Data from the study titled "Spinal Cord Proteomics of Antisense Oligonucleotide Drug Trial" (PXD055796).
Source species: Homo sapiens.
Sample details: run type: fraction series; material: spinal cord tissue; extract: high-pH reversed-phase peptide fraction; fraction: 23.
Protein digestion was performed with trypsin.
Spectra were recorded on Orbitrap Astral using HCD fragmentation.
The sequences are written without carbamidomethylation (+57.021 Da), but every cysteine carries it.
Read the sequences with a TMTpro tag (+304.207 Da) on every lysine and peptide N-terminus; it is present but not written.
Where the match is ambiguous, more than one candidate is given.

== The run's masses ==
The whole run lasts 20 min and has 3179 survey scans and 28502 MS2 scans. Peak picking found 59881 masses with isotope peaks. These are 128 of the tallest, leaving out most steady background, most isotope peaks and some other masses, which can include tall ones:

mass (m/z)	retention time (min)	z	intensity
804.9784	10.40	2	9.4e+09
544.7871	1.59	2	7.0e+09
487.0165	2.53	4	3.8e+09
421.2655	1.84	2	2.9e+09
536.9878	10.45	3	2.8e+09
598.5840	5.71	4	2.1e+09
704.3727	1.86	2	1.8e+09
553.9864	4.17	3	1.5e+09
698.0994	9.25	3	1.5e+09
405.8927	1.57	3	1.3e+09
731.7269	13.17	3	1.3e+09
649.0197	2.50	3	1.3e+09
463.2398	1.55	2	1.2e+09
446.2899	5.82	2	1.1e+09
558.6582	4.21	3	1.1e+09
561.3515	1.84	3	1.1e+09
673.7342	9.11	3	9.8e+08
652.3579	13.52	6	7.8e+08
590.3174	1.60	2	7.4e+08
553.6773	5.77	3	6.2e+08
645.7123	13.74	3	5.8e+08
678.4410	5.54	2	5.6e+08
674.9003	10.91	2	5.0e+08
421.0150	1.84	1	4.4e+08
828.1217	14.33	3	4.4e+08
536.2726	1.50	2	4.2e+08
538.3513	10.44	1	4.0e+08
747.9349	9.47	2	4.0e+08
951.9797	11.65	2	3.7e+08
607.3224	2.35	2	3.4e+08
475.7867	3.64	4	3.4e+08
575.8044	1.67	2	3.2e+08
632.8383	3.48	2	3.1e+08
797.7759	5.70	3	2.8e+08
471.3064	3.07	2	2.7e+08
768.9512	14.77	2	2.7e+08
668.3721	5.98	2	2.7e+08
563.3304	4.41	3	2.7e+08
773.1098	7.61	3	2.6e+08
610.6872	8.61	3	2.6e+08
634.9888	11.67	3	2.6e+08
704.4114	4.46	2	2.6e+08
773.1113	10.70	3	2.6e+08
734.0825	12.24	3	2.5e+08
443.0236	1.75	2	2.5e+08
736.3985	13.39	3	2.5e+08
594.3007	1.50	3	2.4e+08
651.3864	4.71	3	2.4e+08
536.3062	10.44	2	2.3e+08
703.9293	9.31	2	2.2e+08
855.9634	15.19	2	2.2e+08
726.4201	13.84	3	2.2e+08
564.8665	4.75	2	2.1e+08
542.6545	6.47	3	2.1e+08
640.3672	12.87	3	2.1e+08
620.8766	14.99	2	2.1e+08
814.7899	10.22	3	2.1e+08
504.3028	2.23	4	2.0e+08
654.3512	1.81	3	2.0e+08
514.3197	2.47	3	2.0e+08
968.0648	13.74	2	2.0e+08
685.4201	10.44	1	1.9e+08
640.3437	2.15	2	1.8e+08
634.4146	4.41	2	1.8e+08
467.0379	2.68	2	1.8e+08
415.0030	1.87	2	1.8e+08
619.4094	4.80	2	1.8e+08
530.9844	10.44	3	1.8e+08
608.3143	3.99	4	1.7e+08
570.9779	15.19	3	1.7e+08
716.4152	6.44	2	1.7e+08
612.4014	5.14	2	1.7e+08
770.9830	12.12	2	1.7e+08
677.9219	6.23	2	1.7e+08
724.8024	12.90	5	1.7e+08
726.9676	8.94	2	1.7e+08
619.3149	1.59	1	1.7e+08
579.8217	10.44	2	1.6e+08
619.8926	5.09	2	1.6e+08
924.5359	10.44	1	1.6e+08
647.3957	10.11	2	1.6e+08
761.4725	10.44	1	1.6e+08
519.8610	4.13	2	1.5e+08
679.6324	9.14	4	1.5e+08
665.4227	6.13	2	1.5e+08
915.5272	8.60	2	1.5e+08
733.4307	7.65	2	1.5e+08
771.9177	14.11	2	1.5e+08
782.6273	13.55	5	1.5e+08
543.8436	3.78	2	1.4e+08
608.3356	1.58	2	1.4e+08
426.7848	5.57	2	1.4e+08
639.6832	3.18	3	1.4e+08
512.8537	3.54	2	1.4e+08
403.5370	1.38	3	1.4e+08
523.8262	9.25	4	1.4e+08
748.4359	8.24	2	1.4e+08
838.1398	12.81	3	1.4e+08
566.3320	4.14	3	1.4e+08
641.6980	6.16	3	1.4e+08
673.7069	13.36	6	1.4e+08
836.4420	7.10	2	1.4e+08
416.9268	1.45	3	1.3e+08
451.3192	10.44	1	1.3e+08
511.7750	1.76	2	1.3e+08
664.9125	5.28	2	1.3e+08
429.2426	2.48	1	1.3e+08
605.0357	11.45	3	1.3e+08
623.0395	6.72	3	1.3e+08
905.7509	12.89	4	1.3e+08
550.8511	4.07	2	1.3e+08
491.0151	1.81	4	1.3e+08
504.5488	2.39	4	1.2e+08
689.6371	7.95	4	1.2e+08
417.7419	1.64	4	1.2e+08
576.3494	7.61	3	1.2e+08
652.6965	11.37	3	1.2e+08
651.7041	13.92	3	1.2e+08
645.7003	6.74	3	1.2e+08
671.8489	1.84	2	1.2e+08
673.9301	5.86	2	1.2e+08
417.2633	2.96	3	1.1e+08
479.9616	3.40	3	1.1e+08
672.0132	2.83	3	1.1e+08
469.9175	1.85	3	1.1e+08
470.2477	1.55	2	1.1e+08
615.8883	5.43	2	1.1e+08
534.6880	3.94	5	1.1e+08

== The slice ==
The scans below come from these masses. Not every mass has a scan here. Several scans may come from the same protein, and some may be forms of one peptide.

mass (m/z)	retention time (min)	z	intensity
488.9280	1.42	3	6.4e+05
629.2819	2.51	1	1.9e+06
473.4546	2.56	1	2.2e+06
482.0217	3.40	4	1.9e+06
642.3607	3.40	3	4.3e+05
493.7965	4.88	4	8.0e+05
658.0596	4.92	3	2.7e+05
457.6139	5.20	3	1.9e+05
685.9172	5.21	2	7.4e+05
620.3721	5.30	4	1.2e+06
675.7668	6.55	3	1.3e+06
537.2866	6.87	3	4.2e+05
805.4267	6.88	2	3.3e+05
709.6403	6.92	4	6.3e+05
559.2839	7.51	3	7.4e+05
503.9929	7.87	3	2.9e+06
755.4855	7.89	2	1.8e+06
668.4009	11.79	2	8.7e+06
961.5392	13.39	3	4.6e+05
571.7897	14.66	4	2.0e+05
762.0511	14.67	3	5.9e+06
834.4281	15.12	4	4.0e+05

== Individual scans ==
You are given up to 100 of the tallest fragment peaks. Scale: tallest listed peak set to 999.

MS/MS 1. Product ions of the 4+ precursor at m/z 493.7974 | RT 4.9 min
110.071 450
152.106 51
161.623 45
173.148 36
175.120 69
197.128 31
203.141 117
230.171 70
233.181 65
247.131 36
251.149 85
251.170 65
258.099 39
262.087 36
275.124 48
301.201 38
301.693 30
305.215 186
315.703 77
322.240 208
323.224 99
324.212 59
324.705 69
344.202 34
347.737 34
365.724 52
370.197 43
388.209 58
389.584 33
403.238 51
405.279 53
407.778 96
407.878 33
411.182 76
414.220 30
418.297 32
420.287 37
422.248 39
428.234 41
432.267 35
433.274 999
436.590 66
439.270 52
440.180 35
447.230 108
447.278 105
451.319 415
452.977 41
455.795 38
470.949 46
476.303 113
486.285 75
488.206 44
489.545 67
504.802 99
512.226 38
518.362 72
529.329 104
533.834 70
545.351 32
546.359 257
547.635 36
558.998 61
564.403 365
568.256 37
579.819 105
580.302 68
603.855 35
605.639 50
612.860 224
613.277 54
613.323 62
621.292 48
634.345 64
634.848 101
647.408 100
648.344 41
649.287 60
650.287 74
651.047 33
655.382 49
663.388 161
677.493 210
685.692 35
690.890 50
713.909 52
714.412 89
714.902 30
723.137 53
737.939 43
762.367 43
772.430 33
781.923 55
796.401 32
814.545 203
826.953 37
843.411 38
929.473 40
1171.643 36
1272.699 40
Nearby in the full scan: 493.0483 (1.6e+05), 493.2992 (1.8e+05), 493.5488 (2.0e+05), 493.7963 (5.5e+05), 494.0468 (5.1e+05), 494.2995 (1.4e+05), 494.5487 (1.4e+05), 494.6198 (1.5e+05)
Proposed sequence: QLTTCIHHIIK
Confidence: 99%
Assignments: 451.319 [y1], 564.403 [y2], 677.493 [y3], 814.545 [y4], 407.778 [y4²⁺], 476.303 [y5²⁺], 612.860 [y7²⁺], 663.388 [y8²⁺], 713.909 [y9²⁺], 433.274 [b1], 546.359 [b2], 647.408 [b3], 579.819 [b7²⁺], 648.344 [b8²⁺], 529.329 [b2-NH3], 405.279 [a1], 518.362 [a2], 489.545 [p-NH3⁴⁺], 247.131 [internal HH-CO], 251.149 [internal IH], 262.087 [internal TC], 275.124 [internal HH], 388.209 [internal IHH], 411.182 [internal CIH], 512.226 [internal TCIH], 110.071 [imm H], 305.215 [tag ion], 714.412 [y9²⁺ iso1]

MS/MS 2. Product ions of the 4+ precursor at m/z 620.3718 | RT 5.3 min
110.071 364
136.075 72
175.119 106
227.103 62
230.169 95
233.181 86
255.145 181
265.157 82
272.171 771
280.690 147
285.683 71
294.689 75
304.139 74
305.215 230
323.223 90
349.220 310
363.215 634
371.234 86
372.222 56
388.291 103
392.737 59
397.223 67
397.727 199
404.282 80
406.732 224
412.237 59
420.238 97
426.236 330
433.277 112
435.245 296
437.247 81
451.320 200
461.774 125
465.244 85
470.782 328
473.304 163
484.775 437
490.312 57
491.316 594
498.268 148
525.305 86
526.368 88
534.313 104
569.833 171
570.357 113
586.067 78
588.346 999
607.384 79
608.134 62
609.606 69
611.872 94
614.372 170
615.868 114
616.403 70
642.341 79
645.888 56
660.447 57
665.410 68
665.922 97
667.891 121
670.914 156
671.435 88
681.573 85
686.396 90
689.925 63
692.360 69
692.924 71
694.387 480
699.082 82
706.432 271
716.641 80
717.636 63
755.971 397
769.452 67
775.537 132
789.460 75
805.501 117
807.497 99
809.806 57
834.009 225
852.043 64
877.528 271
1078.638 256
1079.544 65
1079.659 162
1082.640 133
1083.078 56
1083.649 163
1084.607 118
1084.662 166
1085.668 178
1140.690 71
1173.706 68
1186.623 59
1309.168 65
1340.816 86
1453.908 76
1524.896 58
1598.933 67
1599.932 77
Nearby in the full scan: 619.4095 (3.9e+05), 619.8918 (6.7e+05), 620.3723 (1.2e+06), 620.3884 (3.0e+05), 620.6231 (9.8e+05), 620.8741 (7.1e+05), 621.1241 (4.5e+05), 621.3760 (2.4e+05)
Proposed sequence: VSPHSGVVALTKPVPEPR
Confidence: 99%
Assignments: 175.119 [y1], 272.171 [y2], 498.268 [y4], 694.387 [y6], 614.372 [y8²⁺], 1340.816 [y9], 670.914 [y9²⁺], 706.432 [y10²⁺], 755.971 [y11²⁺], 805.501 [y12²⁺], 834.009 [y13²⁺], 877.528 [y14²⁺], 404.282 [b1], 491.316 [b2], 363.215 [b4²⁺], 406.732 [b5²⁺], 435.245 [b6²⁺], 484.775 [b7²⁺], 534.313 [b8²⁺], 569.833 [b9²⁺], 255.145 [y2-NH3], 473.304 [b2-H2O], 570.357 [b3-H2O], 397.727 [b5-H2O²⁺], 426.236 [b6-H2O²⁺], 525.305 [b8-H2O²⁺], 667.891 [b11-H2O²⁺], 615.868 [p-H2O⁴⁺], 227.103 [internal PE], 110.071 [imm H], 305.215 [tag ion]

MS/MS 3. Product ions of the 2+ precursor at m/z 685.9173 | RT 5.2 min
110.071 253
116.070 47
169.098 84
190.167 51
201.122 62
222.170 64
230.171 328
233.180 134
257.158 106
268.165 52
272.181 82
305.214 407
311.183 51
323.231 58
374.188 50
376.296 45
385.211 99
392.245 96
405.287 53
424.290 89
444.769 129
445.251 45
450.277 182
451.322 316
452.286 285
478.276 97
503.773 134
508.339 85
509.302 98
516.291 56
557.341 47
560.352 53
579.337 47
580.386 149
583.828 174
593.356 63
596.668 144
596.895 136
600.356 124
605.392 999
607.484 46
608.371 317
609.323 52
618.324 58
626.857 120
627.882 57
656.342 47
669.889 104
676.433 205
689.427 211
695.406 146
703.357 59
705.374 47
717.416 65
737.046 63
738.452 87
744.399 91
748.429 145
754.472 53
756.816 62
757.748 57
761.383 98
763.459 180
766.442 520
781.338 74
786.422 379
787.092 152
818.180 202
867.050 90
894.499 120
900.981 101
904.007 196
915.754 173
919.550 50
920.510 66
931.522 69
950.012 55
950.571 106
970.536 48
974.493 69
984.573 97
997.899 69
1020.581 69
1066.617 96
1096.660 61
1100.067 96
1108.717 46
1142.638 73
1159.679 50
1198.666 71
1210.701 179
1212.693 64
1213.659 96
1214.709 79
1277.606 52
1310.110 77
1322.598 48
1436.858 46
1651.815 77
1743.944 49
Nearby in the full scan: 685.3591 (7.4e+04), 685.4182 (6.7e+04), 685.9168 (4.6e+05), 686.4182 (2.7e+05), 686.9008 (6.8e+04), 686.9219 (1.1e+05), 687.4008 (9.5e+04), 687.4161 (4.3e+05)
Proposed sequence: FGVSAPGK
Confidence: 99%
Assignments: 451.322 [y1], 508.339 [y2], 605.392 [y3], 676.433 [y4], 763.459 [y5], 919.550 [y7], 452.286 [b1], 509.302 [b2], 608.371 [b3], 695.406 [b4], 766.442 [b5], 920.510 [b7], 748.429 [b5-H2O], 424.290 [a1], 580.386 [a3], 305.214 [tag ion]

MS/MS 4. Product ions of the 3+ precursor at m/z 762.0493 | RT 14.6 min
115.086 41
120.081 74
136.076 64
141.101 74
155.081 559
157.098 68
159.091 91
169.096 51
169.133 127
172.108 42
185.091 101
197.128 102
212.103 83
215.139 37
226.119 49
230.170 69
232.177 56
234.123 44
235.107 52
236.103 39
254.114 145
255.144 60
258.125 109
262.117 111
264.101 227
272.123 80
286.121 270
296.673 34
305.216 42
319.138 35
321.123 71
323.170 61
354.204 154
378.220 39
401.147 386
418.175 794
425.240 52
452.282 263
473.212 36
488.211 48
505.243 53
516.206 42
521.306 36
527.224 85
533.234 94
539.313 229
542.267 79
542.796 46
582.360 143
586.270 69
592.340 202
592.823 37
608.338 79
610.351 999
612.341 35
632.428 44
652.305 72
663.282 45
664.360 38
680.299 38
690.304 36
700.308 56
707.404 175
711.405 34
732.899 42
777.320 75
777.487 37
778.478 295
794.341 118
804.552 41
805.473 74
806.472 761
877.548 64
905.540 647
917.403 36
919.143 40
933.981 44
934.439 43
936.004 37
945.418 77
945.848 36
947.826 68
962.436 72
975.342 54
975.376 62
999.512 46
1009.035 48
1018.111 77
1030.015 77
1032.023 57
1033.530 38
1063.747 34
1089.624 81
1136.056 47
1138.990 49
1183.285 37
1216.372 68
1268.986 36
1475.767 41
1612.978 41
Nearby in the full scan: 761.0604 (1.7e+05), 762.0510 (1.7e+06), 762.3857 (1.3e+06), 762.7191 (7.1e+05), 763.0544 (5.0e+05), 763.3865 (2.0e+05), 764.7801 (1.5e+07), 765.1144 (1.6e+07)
Proposed sequence: FSAPVVPSSFNFGGPAPGMN
Confidence: 99%
Assignments: 264.101 [y2], 321.123 [y3], 418.175 [y4], 586.270 [y6], 700.308 [y8], 452.282 [b1], 539.313 [b2], 610.351 [b3], 707.404 [b4], 806.472 [b5], 905.540 [b6], 1089.624 [b8], 401.147 [y4-NH3], 521.306 [b2-H2O], 592.340 [b3-H2O], 582.360 [a3], 778.478 [a5], 877.548 [a6], 141.101 [internal AP-CO], 155.081 [internal GP], 157.098 [internal PS-CO], 169.096 [internal AP], 169.133 [internal PV-CO], 185.091 [internal PS], 197.128 [internal PV], 212.103 [internal GGP], 226.119 [internal GPA], 234.123 [internal FN-CO], 235.107 [internal SF], 254.114 [internal PSS-H2O], 262.117 [internal FN], 272.123 [internal PSS], 286.121 [internal PGM], 319.138 [internal NFG], 323.170 [internal GPAP], 533.234 [internal PSSFN], 680.299 [internal PSSFNF], 120.081 [imm F], 305.216 [tag ion]

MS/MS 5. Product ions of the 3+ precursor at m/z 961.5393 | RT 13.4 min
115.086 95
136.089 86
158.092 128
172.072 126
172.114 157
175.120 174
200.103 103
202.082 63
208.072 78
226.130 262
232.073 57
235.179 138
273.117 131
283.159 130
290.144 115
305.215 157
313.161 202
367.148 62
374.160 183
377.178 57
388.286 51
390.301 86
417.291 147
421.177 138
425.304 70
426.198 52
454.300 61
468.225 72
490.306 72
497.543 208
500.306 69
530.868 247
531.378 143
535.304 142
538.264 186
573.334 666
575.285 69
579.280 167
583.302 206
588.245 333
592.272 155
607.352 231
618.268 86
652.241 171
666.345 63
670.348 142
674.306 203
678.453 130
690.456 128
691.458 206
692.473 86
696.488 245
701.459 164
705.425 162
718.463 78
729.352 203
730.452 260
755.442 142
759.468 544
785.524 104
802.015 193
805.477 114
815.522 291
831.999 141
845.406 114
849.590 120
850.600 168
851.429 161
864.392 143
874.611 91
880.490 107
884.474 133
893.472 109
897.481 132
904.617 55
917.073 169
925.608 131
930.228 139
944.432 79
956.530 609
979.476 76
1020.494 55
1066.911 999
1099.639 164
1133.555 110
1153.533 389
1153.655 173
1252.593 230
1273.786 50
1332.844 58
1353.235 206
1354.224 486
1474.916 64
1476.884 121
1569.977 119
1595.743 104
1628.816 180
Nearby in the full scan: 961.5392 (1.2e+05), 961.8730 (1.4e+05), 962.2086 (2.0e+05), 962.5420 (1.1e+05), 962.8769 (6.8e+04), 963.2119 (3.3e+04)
Proposed sequence: LKPIGSGAQGIVCAAYDAVLDR
Confidence: 90%
Assignments: 175.120 [y1], 290.144 [y2], 573.334 [y5], 851.429 [y7], 1153.533 [y10], 1252.593 [y11], 850.600 [b2], 530.868 [b4²⁺], 1332.844 [b8], 759.468 [b10²⁺], 158.092 [y1-NH3], 273.117 [y2-NH3], 670.348 [y6-H2O], 417.291 [b2-NH3²⁺], 390.301 [a1], 202.082 [internal GSG], 305.215 [tag ion]

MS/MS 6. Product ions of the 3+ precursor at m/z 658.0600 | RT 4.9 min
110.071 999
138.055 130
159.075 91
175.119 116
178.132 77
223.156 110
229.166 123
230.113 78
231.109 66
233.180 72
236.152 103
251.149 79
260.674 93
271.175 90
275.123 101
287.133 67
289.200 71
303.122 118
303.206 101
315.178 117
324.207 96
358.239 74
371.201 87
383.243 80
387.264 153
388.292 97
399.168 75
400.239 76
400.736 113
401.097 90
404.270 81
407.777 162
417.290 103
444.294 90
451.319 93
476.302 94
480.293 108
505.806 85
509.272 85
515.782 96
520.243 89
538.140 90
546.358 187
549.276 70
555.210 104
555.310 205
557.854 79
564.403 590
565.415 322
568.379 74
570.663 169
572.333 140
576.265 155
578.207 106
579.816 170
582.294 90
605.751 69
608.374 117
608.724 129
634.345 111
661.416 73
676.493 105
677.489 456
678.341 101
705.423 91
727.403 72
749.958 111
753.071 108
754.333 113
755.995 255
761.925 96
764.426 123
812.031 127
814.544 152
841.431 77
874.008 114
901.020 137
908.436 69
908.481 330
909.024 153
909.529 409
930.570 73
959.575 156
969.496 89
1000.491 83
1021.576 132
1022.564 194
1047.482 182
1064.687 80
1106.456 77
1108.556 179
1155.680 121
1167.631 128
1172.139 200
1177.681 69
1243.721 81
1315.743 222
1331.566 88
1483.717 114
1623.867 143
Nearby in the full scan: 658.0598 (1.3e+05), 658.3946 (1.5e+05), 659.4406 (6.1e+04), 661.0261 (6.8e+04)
Same neutral mass as scan 1, at another charge and at about the same time. Recurring here: scan 1's b2, b7²⁺, y1, y2, y3, y4, y4²⁺ and y5²⁺.
Proposed sequence: QLTTCIHHIIK
Confidence: 99%
Assignments: 451.319 [y1], 564.403 [y2], 677.489 [y3], 814.544 [y4], 407.777 [y4²⁺], 476.302 [y5²⁺], 1064.687 [y6], 546.358 [b2], 908.481 [b5], 579.816 [b7²⁺], 110.071 [imm H]

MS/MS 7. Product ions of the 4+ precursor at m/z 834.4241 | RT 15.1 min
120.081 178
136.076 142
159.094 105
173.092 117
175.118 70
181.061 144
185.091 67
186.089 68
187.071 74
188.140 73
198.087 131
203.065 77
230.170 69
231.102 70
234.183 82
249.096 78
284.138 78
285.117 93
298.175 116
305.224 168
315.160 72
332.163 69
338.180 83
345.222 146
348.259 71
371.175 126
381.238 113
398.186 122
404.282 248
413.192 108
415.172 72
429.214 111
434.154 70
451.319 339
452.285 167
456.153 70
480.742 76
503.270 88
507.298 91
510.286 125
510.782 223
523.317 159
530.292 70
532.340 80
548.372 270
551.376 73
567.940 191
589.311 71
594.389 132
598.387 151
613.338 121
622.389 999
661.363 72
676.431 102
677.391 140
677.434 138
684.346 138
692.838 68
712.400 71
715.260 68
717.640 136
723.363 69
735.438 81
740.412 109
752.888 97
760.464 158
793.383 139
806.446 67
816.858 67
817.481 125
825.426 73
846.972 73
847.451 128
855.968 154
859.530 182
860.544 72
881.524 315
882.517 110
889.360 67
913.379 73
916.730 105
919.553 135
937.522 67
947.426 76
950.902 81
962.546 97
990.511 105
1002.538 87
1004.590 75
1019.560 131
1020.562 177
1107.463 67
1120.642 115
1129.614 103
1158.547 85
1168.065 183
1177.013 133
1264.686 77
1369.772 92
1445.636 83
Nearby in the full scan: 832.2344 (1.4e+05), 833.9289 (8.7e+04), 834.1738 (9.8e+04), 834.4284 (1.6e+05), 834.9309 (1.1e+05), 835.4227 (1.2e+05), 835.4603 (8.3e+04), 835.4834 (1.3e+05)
Proposed sequence: unassigned

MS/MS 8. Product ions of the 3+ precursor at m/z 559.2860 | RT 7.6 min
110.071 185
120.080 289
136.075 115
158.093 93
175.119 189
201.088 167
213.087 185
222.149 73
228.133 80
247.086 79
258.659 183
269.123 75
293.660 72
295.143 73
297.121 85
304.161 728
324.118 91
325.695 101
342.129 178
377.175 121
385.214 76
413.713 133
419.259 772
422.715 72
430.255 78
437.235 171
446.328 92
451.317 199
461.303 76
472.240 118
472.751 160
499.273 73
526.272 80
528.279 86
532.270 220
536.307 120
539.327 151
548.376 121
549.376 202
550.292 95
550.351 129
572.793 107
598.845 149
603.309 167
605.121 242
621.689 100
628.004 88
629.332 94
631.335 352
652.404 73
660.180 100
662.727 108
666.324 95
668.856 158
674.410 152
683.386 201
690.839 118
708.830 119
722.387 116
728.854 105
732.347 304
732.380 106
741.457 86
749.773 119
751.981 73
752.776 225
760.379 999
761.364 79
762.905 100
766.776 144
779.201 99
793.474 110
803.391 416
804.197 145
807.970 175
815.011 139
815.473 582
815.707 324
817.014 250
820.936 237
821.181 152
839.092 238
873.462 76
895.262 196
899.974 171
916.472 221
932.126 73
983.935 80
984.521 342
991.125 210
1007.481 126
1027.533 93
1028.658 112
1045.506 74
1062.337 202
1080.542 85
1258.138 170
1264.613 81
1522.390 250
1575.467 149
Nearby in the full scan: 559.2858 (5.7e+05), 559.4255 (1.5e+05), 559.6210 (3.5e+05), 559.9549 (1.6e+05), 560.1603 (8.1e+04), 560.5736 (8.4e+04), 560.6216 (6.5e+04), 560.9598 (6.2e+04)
Proposed sequence: NPDELAEALDER
Confidence: 99%
Assignments: 175.119 [y1], 304.161 [y2], 532.270 [y4], 603.309 [y5], 732.347 [y6], 803.391 [y7], 916.472 [y8], 1045.506 [y9], 419.259 [b1], 631.335 [b3], 760.379 [b4], 873.462 [b5], 158.093 [y1-NH3], 732.380 [a4], 324.118 [internal PDE-H2O], 342.129 [internal PDE]

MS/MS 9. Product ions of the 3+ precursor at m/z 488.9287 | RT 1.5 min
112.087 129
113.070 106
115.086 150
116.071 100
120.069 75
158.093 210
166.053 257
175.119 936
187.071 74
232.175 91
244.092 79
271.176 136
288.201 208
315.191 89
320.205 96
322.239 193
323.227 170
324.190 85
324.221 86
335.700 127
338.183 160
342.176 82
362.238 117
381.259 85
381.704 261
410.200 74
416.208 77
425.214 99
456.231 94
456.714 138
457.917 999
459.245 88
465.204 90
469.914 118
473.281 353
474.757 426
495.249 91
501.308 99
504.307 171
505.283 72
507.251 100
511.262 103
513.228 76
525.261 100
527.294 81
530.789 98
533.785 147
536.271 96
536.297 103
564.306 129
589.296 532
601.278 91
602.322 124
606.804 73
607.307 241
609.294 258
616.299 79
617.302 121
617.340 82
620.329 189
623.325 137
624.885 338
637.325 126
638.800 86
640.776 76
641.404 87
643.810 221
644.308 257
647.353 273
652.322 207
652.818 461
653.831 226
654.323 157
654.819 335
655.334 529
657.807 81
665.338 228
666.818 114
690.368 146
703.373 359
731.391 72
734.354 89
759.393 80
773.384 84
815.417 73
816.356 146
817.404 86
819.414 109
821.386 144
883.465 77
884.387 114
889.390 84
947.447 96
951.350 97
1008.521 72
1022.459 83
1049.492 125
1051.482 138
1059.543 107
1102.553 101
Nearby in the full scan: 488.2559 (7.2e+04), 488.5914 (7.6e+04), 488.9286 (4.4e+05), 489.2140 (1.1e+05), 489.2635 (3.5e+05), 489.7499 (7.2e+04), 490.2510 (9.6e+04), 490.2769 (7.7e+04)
Proposed sequence: GREDTEGQIR
Confidence: 99%
Assignments: 175.119 [y1], 288.201 [y2], 473.281 [y4], 602.322 [y5], 703.373 [y6], 947.447 [y8], 362.238 [b1], 324.190 [b3²⁺], 381.704 [b4²⁺], 525.261 [b7²⁺], 589.296 [b8²⁺], 158.093 [y1-NH3], 271.176 [y2-NH3], 501.308 [b2-NH3], 315.191 [b3-H2O²⁺], 637.325 [b9-NH3²⁺], 112.087 [imm R-NH3]

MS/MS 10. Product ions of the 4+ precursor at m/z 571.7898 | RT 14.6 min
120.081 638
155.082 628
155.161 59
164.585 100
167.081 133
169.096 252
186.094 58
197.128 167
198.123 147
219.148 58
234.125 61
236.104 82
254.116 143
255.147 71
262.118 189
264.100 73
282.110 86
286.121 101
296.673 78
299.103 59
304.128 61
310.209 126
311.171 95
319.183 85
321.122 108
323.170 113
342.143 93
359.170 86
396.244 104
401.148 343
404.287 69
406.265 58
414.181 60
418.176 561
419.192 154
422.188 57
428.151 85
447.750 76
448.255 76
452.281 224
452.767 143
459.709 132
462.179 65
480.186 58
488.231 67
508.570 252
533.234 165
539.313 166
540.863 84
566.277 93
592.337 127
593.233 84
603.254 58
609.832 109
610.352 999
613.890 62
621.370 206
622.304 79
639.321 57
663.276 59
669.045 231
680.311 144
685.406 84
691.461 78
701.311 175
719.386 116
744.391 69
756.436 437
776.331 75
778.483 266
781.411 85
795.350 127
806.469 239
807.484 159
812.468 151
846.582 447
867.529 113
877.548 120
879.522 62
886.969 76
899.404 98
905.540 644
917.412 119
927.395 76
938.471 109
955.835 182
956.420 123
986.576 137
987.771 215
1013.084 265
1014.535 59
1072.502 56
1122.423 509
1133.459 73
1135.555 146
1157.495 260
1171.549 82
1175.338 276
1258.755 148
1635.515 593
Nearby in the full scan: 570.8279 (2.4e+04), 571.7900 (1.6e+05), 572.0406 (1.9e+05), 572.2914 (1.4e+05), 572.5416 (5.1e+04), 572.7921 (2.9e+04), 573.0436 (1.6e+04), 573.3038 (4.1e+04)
The same neutral mass as scan 4, at another charge and at about the same time. Shared peaks include scan 4's b1, b2, b3, b5, b6, y2, y3 and y4.
Proposed sequence: FSAPVVPSSFNFGGPAPGMN
Confidence: 90%
Assignments: 264.100 [y2], 321.122 [y3], 418.176 [y4], 452.281 [b1], 539.313 [b2], 610.352 [b3], 806.469 [b5], 905.540 [b6], 401.148 [y4-NH3], 592.337 [b3-H2O], 877.548 [a6], 262.118 [internal FGG], 286.121 [internal PGM], 323.170 [internal GPAP], 359.170 [internal FGGP], 419.192 [internal PSSF], 533.234 [internal PSSFN], 120.081 [imm F]

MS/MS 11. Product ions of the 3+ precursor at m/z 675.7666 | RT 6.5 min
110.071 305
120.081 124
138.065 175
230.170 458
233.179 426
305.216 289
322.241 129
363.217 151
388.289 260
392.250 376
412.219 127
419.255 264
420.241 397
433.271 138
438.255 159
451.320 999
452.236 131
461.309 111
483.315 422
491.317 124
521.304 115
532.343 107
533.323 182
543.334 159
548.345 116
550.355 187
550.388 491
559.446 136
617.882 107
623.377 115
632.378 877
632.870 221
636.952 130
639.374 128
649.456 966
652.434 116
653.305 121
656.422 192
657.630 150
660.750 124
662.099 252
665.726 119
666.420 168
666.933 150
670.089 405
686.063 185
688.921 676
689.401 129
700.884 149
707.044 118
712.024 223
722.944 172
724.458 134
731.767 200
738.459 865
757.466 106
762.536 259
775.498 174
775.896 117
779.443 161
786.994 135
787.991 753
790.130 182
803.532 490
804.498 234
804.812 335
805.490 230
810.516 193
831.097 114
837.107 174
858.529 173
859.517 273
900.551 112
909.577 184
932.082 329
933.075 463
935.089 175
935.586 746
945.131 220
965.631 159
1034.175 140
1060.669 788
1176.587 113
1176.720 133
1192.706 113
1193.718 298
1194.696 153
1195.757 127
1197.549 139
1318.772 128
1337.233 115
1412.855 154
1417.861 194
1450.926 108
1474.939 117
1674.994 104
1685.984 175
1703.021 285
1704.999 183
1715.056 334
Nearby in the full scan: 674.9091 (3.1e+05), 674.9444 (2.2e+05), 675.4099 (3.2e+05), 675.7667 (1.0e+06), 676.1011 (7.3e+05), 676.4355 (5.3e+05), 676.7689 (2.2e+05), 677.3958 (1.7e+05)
Proposed sequence: DLKPSNIVVK
Confidence: 99%
Assignments: 451.320 [y1], 550.388 [y2], 649.456 [y3], 762.536 [y4], 1060.669 [y7], 803.532 [y9²⁺], 420.241 [b1], 533.323 [b2], 965.631 [b3], 483.315 [b3²⁺], 632.378 [b6²⁺], 688.921 [b7²⁺], 738.459 [b8²⁺], 787.991 [b9²⁺], 1474.939 [y8-H2O], 623.377 [b6-H2O²⁺], 392.250 [a1], 670.089 [p-NH3³⁺], 412.219 [internal PSNI], 305.216 [tag ion]

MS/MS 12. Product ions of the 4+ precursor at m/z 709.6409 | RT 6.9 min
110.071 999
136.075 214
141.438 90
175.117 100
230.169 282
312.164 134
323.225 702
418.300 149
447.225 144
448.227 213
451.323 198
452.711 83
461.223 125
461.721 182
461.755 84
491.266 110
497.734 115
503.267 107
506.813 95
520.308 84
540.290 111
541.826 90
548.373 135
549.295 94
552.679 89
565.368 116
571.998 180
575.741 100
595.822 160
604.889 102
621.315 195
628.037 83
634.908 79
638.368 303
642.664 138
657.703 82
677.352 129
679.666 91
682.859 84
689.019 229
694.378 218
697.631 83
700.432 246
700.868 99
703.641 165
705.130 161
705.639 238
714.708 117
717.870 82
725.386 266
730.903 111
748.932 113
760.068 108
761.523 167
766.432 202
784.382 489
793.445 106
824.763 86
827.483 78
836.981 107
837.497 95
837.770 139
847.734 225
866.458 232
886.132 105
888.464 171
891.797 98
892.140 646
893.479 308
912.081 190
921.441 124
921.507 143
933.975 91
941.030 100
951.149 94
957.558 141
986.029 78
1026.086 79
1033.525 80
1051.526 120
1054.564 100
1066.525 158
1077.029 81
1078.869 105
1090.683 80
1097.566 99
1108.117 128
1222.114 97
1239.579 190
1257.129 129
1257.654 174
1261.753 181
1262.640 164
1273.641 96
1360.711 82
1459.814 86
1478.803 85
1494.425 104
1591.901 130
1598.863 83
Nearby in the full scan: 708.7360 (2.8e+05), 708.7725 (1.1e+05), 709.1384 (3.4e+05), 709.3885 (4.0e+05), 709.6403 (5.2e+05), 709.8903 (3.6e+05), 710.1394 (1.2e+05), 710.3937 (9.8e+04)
Proposed sequence: LFYHGPGNLGIRPDQTSEPK selected as M+1
Confidence: 90%
Assignments: 451.323 [y1], 548.373 [y2], 766.432 [y11²⁺], 418.300 [b1], 565.368 [b2], 461.755 [b5²⁺], 595.822 [b8²⁺], 921.507 [b14²⁺], 700.432 [a3], 705.130 [p-NH3⁴⁺], 110.071 [imm H], 136.075 [imm Y]

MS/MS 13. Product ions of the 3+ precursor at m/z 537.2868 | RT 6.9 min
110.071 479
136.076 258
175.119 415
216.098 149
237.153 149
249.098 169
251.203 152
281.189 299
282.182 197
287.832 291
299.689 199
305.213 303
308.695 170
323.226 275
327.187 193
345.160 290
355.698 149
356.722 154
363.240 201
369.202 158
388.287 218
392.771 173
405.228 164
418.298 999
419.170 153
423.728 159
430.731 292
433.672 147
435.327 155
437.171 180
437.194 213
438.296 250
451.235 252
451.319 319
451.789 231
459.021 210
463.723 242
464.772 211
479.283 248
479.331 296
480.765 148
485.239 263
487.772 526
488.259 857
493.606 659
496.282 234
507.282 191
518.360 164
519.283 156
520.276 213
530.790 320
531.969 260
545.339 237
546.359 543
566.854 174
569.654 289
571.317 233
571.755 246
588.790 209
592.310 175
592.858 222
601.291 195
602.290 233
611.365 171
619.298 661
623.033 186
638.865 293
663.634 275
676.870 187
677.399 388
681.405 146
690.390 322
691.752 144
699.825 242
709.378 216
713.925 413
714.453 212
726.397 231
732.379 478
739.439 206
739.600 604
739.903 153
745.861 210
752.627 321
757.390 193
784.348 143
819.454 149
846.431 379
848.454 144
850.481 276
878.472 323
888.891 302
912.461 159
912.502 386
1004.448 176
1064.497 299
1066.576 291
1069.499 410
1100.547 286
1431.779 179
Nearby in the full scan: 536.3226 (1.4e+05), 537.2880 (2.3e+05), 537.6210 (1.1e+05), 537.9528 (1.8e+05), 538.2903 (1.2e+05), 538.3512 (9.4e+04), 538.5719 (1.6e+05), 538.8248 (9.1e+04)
Proposed sequence: IQMSNLMNQAR
Confidence: 99%
Assignments: 175.119 [y1], 488.259 [y4], 619.298 [y5], 732.379 [y6], 846.431 [y7], 1064.497 [y9], 418.298 [b1], 546.359 [b2], 677.399 [b3], 878.472 [b5], 518.360 [a2], 850.481 [a5], 305.213 [tag ion]

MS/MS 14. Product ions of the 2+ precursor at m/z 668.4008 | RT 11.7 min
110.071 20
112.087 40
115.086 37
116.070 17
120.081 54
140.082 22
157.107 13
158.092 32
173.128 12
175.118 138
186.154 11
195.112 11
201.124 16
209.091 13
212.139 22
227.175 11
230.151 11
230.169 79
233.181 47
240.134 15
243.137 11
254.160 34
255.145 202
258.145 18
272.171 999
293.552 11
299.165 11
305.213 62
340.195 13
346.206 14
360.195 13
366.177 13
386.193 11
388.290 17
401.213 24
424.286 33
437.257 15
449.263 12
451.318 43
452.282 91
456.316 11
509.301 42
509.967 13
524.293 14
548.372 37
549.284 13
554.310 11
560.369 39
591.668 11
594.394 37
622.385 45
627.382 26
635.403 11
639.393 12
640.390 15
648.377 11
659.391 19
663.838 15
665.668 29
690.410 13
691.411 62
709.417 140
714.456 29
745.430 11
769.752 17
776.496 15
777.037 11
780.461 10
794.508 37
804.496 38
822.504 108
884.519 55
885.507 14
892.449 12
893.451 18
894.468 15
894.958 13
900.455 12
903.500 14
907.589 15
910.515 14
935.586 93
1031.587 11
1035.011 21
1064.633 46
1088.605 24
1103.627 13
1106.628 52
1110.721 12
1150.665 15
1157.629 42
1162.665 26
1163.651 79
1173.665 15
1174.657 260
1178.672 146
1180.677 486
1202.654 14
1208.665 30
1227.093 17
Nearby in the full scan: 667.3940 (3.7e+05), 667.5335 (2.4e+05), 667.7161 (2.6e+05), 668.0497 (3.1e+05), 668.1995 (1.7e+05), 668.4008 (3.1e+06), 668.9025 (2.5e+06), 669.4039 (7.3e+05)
Proposed sequence: LYQLLEPR
Confidence: 95%
Assignments: 175.118 [y1], 272.171 [y2], 401.213 [y3], 627.382 [y5], 709.417 [b3], 822.504 [b4], 935.586 [b5], 1064.633 [b6], 157.107 [y1-H2O], 158.092 [y1-NH3], 254.160 [y2-H2O], 255.145 [y2-NH3], 691.411 [b3-H2O], 804.496 [b4-H2O], 794.508 [a4], 907.589 [a5], 659.391 [p-H2O²⁺], 227.175 [internal LL], 112.087 [imm R-NH3], 305.213 [tag ion]

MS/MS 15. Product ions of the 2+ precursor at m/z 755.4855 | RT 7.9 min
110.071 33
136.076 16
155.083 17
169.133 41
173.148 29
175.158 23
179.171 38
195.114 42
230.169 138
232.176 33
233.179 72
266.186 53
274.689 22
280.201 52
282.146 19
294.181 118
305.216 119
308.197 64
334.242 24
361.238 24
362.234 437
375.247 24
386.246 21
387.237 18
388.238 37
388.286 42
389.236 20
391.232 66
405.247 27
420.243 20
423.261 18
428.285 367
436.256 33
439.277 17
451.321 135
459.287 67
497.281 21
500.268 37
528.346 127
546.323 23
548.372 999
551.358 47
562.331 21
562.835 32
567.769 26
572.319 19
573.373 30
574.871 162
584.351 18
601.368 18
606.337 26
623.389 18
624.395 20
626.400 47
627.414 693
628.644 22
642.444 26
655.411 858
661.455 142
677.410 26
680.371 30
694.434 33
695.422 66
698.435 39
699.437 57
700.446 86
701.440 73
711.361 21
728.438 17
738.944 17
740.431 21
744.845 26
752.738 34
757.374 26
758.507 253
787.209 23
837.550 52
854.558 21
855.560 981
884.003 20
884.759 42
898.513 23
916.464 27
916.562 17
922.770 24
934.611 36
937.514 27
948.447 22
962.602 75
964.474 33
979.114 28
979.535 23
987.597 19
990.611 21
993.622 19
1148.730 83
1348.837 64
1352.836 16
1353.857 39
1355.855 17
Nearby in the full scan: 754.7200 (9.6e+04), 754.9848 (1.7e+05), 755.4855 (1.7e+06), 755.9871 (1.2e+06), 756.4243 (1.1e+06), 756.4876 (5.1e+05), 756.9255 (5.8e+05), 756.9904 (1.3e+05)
Proposed sequence: GPPVPPLPK
Confidence: 99%
Assignments: 451.321 [y1], 548.372 [y2], 661.455 [y3], 758.507 [y4], 855.560 [y5], 428.285 [y5²⁺], 1148.730 [y8], 574.871 [y8²⁺], 362.234 [b1], 459.287 [b2], 655.411 [b4], 962.602 [b7], 334.242 [a1], 528.346 [a3], 627.414 [a4], 195.114 [internal PP], 294.181 [internal PPV], 308.197 [internal PPL], 391.232 [internal PPVP], 405.247 [internal PPLP], 601.368 [internal PPVPPL], 305.216 [tag ion]

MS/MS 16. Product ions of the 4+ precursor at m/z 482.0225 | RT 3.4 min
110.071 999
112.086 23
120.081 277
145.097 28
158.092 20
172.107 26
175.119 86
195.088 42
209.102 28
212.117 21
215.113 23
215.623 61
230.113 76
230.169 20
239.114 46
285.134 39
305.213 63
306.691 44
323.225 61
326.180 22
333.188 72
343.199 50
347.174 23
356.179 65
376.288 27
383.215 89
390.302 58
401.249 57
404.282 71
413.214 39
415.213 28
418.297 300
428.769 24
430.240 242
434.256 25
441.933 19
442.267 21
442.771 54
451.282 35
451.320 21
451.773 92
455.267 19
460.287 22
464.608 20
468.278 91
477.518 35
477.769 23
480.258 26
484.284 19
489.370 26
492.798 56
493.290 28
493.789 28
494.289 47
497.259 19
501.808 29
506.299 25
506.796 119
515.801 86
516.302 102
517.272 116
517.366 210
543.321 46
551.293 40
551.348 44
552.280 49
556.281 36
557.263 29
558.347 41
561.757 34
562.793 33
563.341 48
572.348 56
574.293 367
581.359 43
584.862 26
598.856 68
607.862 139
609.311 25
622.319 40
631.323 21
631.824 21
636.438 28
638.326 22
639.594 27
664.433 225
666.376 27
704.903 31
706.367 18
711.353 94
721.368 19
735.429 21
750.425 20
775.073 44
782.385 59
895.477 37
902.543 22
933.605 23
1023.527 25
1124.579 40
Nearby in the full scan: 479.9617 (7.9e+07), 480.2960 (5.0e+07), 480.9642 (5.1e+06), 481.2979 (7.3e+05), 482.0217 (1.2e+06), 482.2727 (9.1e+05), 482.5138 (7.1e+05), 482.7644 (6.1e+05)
Proposed sequence: LVFHTQLAHGSPTGR
Confidence: 99%
Assignments: 175.119 [y1], 333.188 [y3], 430.240 [y4], 215.623 [y4²⁺], 517.272 [y5], 574.293 [y6], 711.353 [y7], 356.179 [y7²⁺], 782.385 [y8], 895.477 [y9], 1023.527 [y10], 1124.579 [y11], 562.793 [y11²⁺], 631.323 [y12²⁺], 418.297 [b1], 517.366 [b2], 664.433 [b3], 401.249 [b4²⁺], 902.543 [b5], 451.773 [b5²⁺], 515.801 [b6²⁺], 572.348 [b7²⁺], 607.862 [b8²⁺], 704.903 [b10²⁺], 158.092 [y1-NH3], 215.113 [y2-NH3], 413.214 [y4-NH3], 556.281 [y6-H2O], 557.263 [y6-NH3], 347.174 [y7-H2O²⁺], 622.319 [y12-H2O²⁺], 442.771 [b5-H2O²⁺], 506.796 [b6-H2O²⁺], 563.341 [b7-H2O²⁺], 598.856 [b8-H2O²⁺], 390.302 [a1], 489.370 [a2], 636.438 [a3], 477.518 [p-H2O⁴⁺], 477.769 [p-NH3⁴⁺], 195.088 [internal HG], 209.102 [internal AH], 230.113 [internal TQ], 239.114 [internal HT], 285.134 [internal FH], 343.199 [internal TQL], 480.258 [internal HTQL], 110.071 [imm H], 112.086 [imm R-NH3], 120.081 [imm F], 305.213 [tag ion], 516.302 [b6²⁺ iso1], 631.824 [y12²⁺ iso1]

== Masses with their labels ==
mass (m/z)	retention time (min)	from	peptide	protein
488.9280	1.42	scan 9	GREDTEGQIR	AHNAK2
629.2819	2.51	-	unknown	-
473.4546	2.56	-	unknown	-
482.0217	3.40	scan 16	LVFHTQLAHGSPTGR	GIPC1
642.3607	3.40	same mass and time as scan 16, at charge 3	LVFHTQLAHGSPTGR	GIPC1
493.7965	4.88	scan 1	QLTTCIHHIIK	IPO7
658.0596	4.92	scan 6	QLTTCIHHIIK	IPO7
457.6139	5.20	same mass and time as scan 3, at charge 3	FGVSAPGK	AHNAK2
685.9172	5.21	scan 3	FGVSAPGK	AHNAK2
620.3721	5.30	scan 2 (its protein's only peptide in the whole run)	VSPHSGVVALTKPVPEPR	FBLN1 (rests on one peptide)
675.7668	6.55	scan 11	DLKPSNIVVK	MAPK10 (or a close relative)
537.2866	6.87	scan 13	IQMSNLMNQAR	ATP6V1E1
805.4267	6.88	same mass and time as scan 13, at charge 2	IQMSNLMNQAR	ATP6V1E1
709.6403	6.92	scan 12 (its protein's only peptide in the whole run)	LFYHGPGNLGIRPDQTSEPK selected as M+1	CYB5R2 (rests on one peptide)
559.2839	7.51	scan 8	NPDELAEALDER	GIPC1
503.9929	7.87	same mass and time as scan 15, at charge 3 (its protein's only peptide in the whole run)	GPPVPPLPK	AMPH (rests on one peptide)
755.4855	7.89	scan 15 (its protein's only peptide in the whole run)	GPPVPPLPK	AMPH (rests on one peptide)
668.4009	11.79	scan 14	LYQLLEPR	ATP6V1E1
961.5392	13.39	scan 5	LKPIGSGAQGIVCAAYDAVLDR	MAPK10
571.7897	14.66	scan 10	FSAPVVPSSFNFGGPAPGMN	IPO7
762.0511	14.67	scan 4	FSAPVVPSSFNFGGPAPGMN	IPO7
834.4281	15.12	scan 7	unknown	-

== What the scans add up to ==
- Scans 1, 4, 6 and 10: 2 peptides of Importin-7 (IPO7, O95373). These scans cover residues 109-119 and 1019-1038 of its 1038 residues.
- Scans 3 and 9: 2 peptides of Protein AHNAK2 (AHNAK2, Q8IVF2). These scans cover residues 572-581 and 843-850 of its 5795 residues.
- Scans 5 and 11: 2 peptides of Mitogen-activated protein kinase 10 (MAPK10, P53779). These scans cover residues 67-88 and 189-198 of its 464 residues. 1 of the peptides could also come from a close relative.
- Scans 8 and 16: 2 peptides of PDZ domain-containing protein GIPC1 (GIPC1, O14908). These scans cover residues 58-72 and 296-307 of its 333 residues.
- Scans 13 and 14: 2 peptides of V-type proton ATPase subunit E 1 (ATP6V1E1, P36543). These scans cover residues 70-80 and 124-131 of its 226 residues.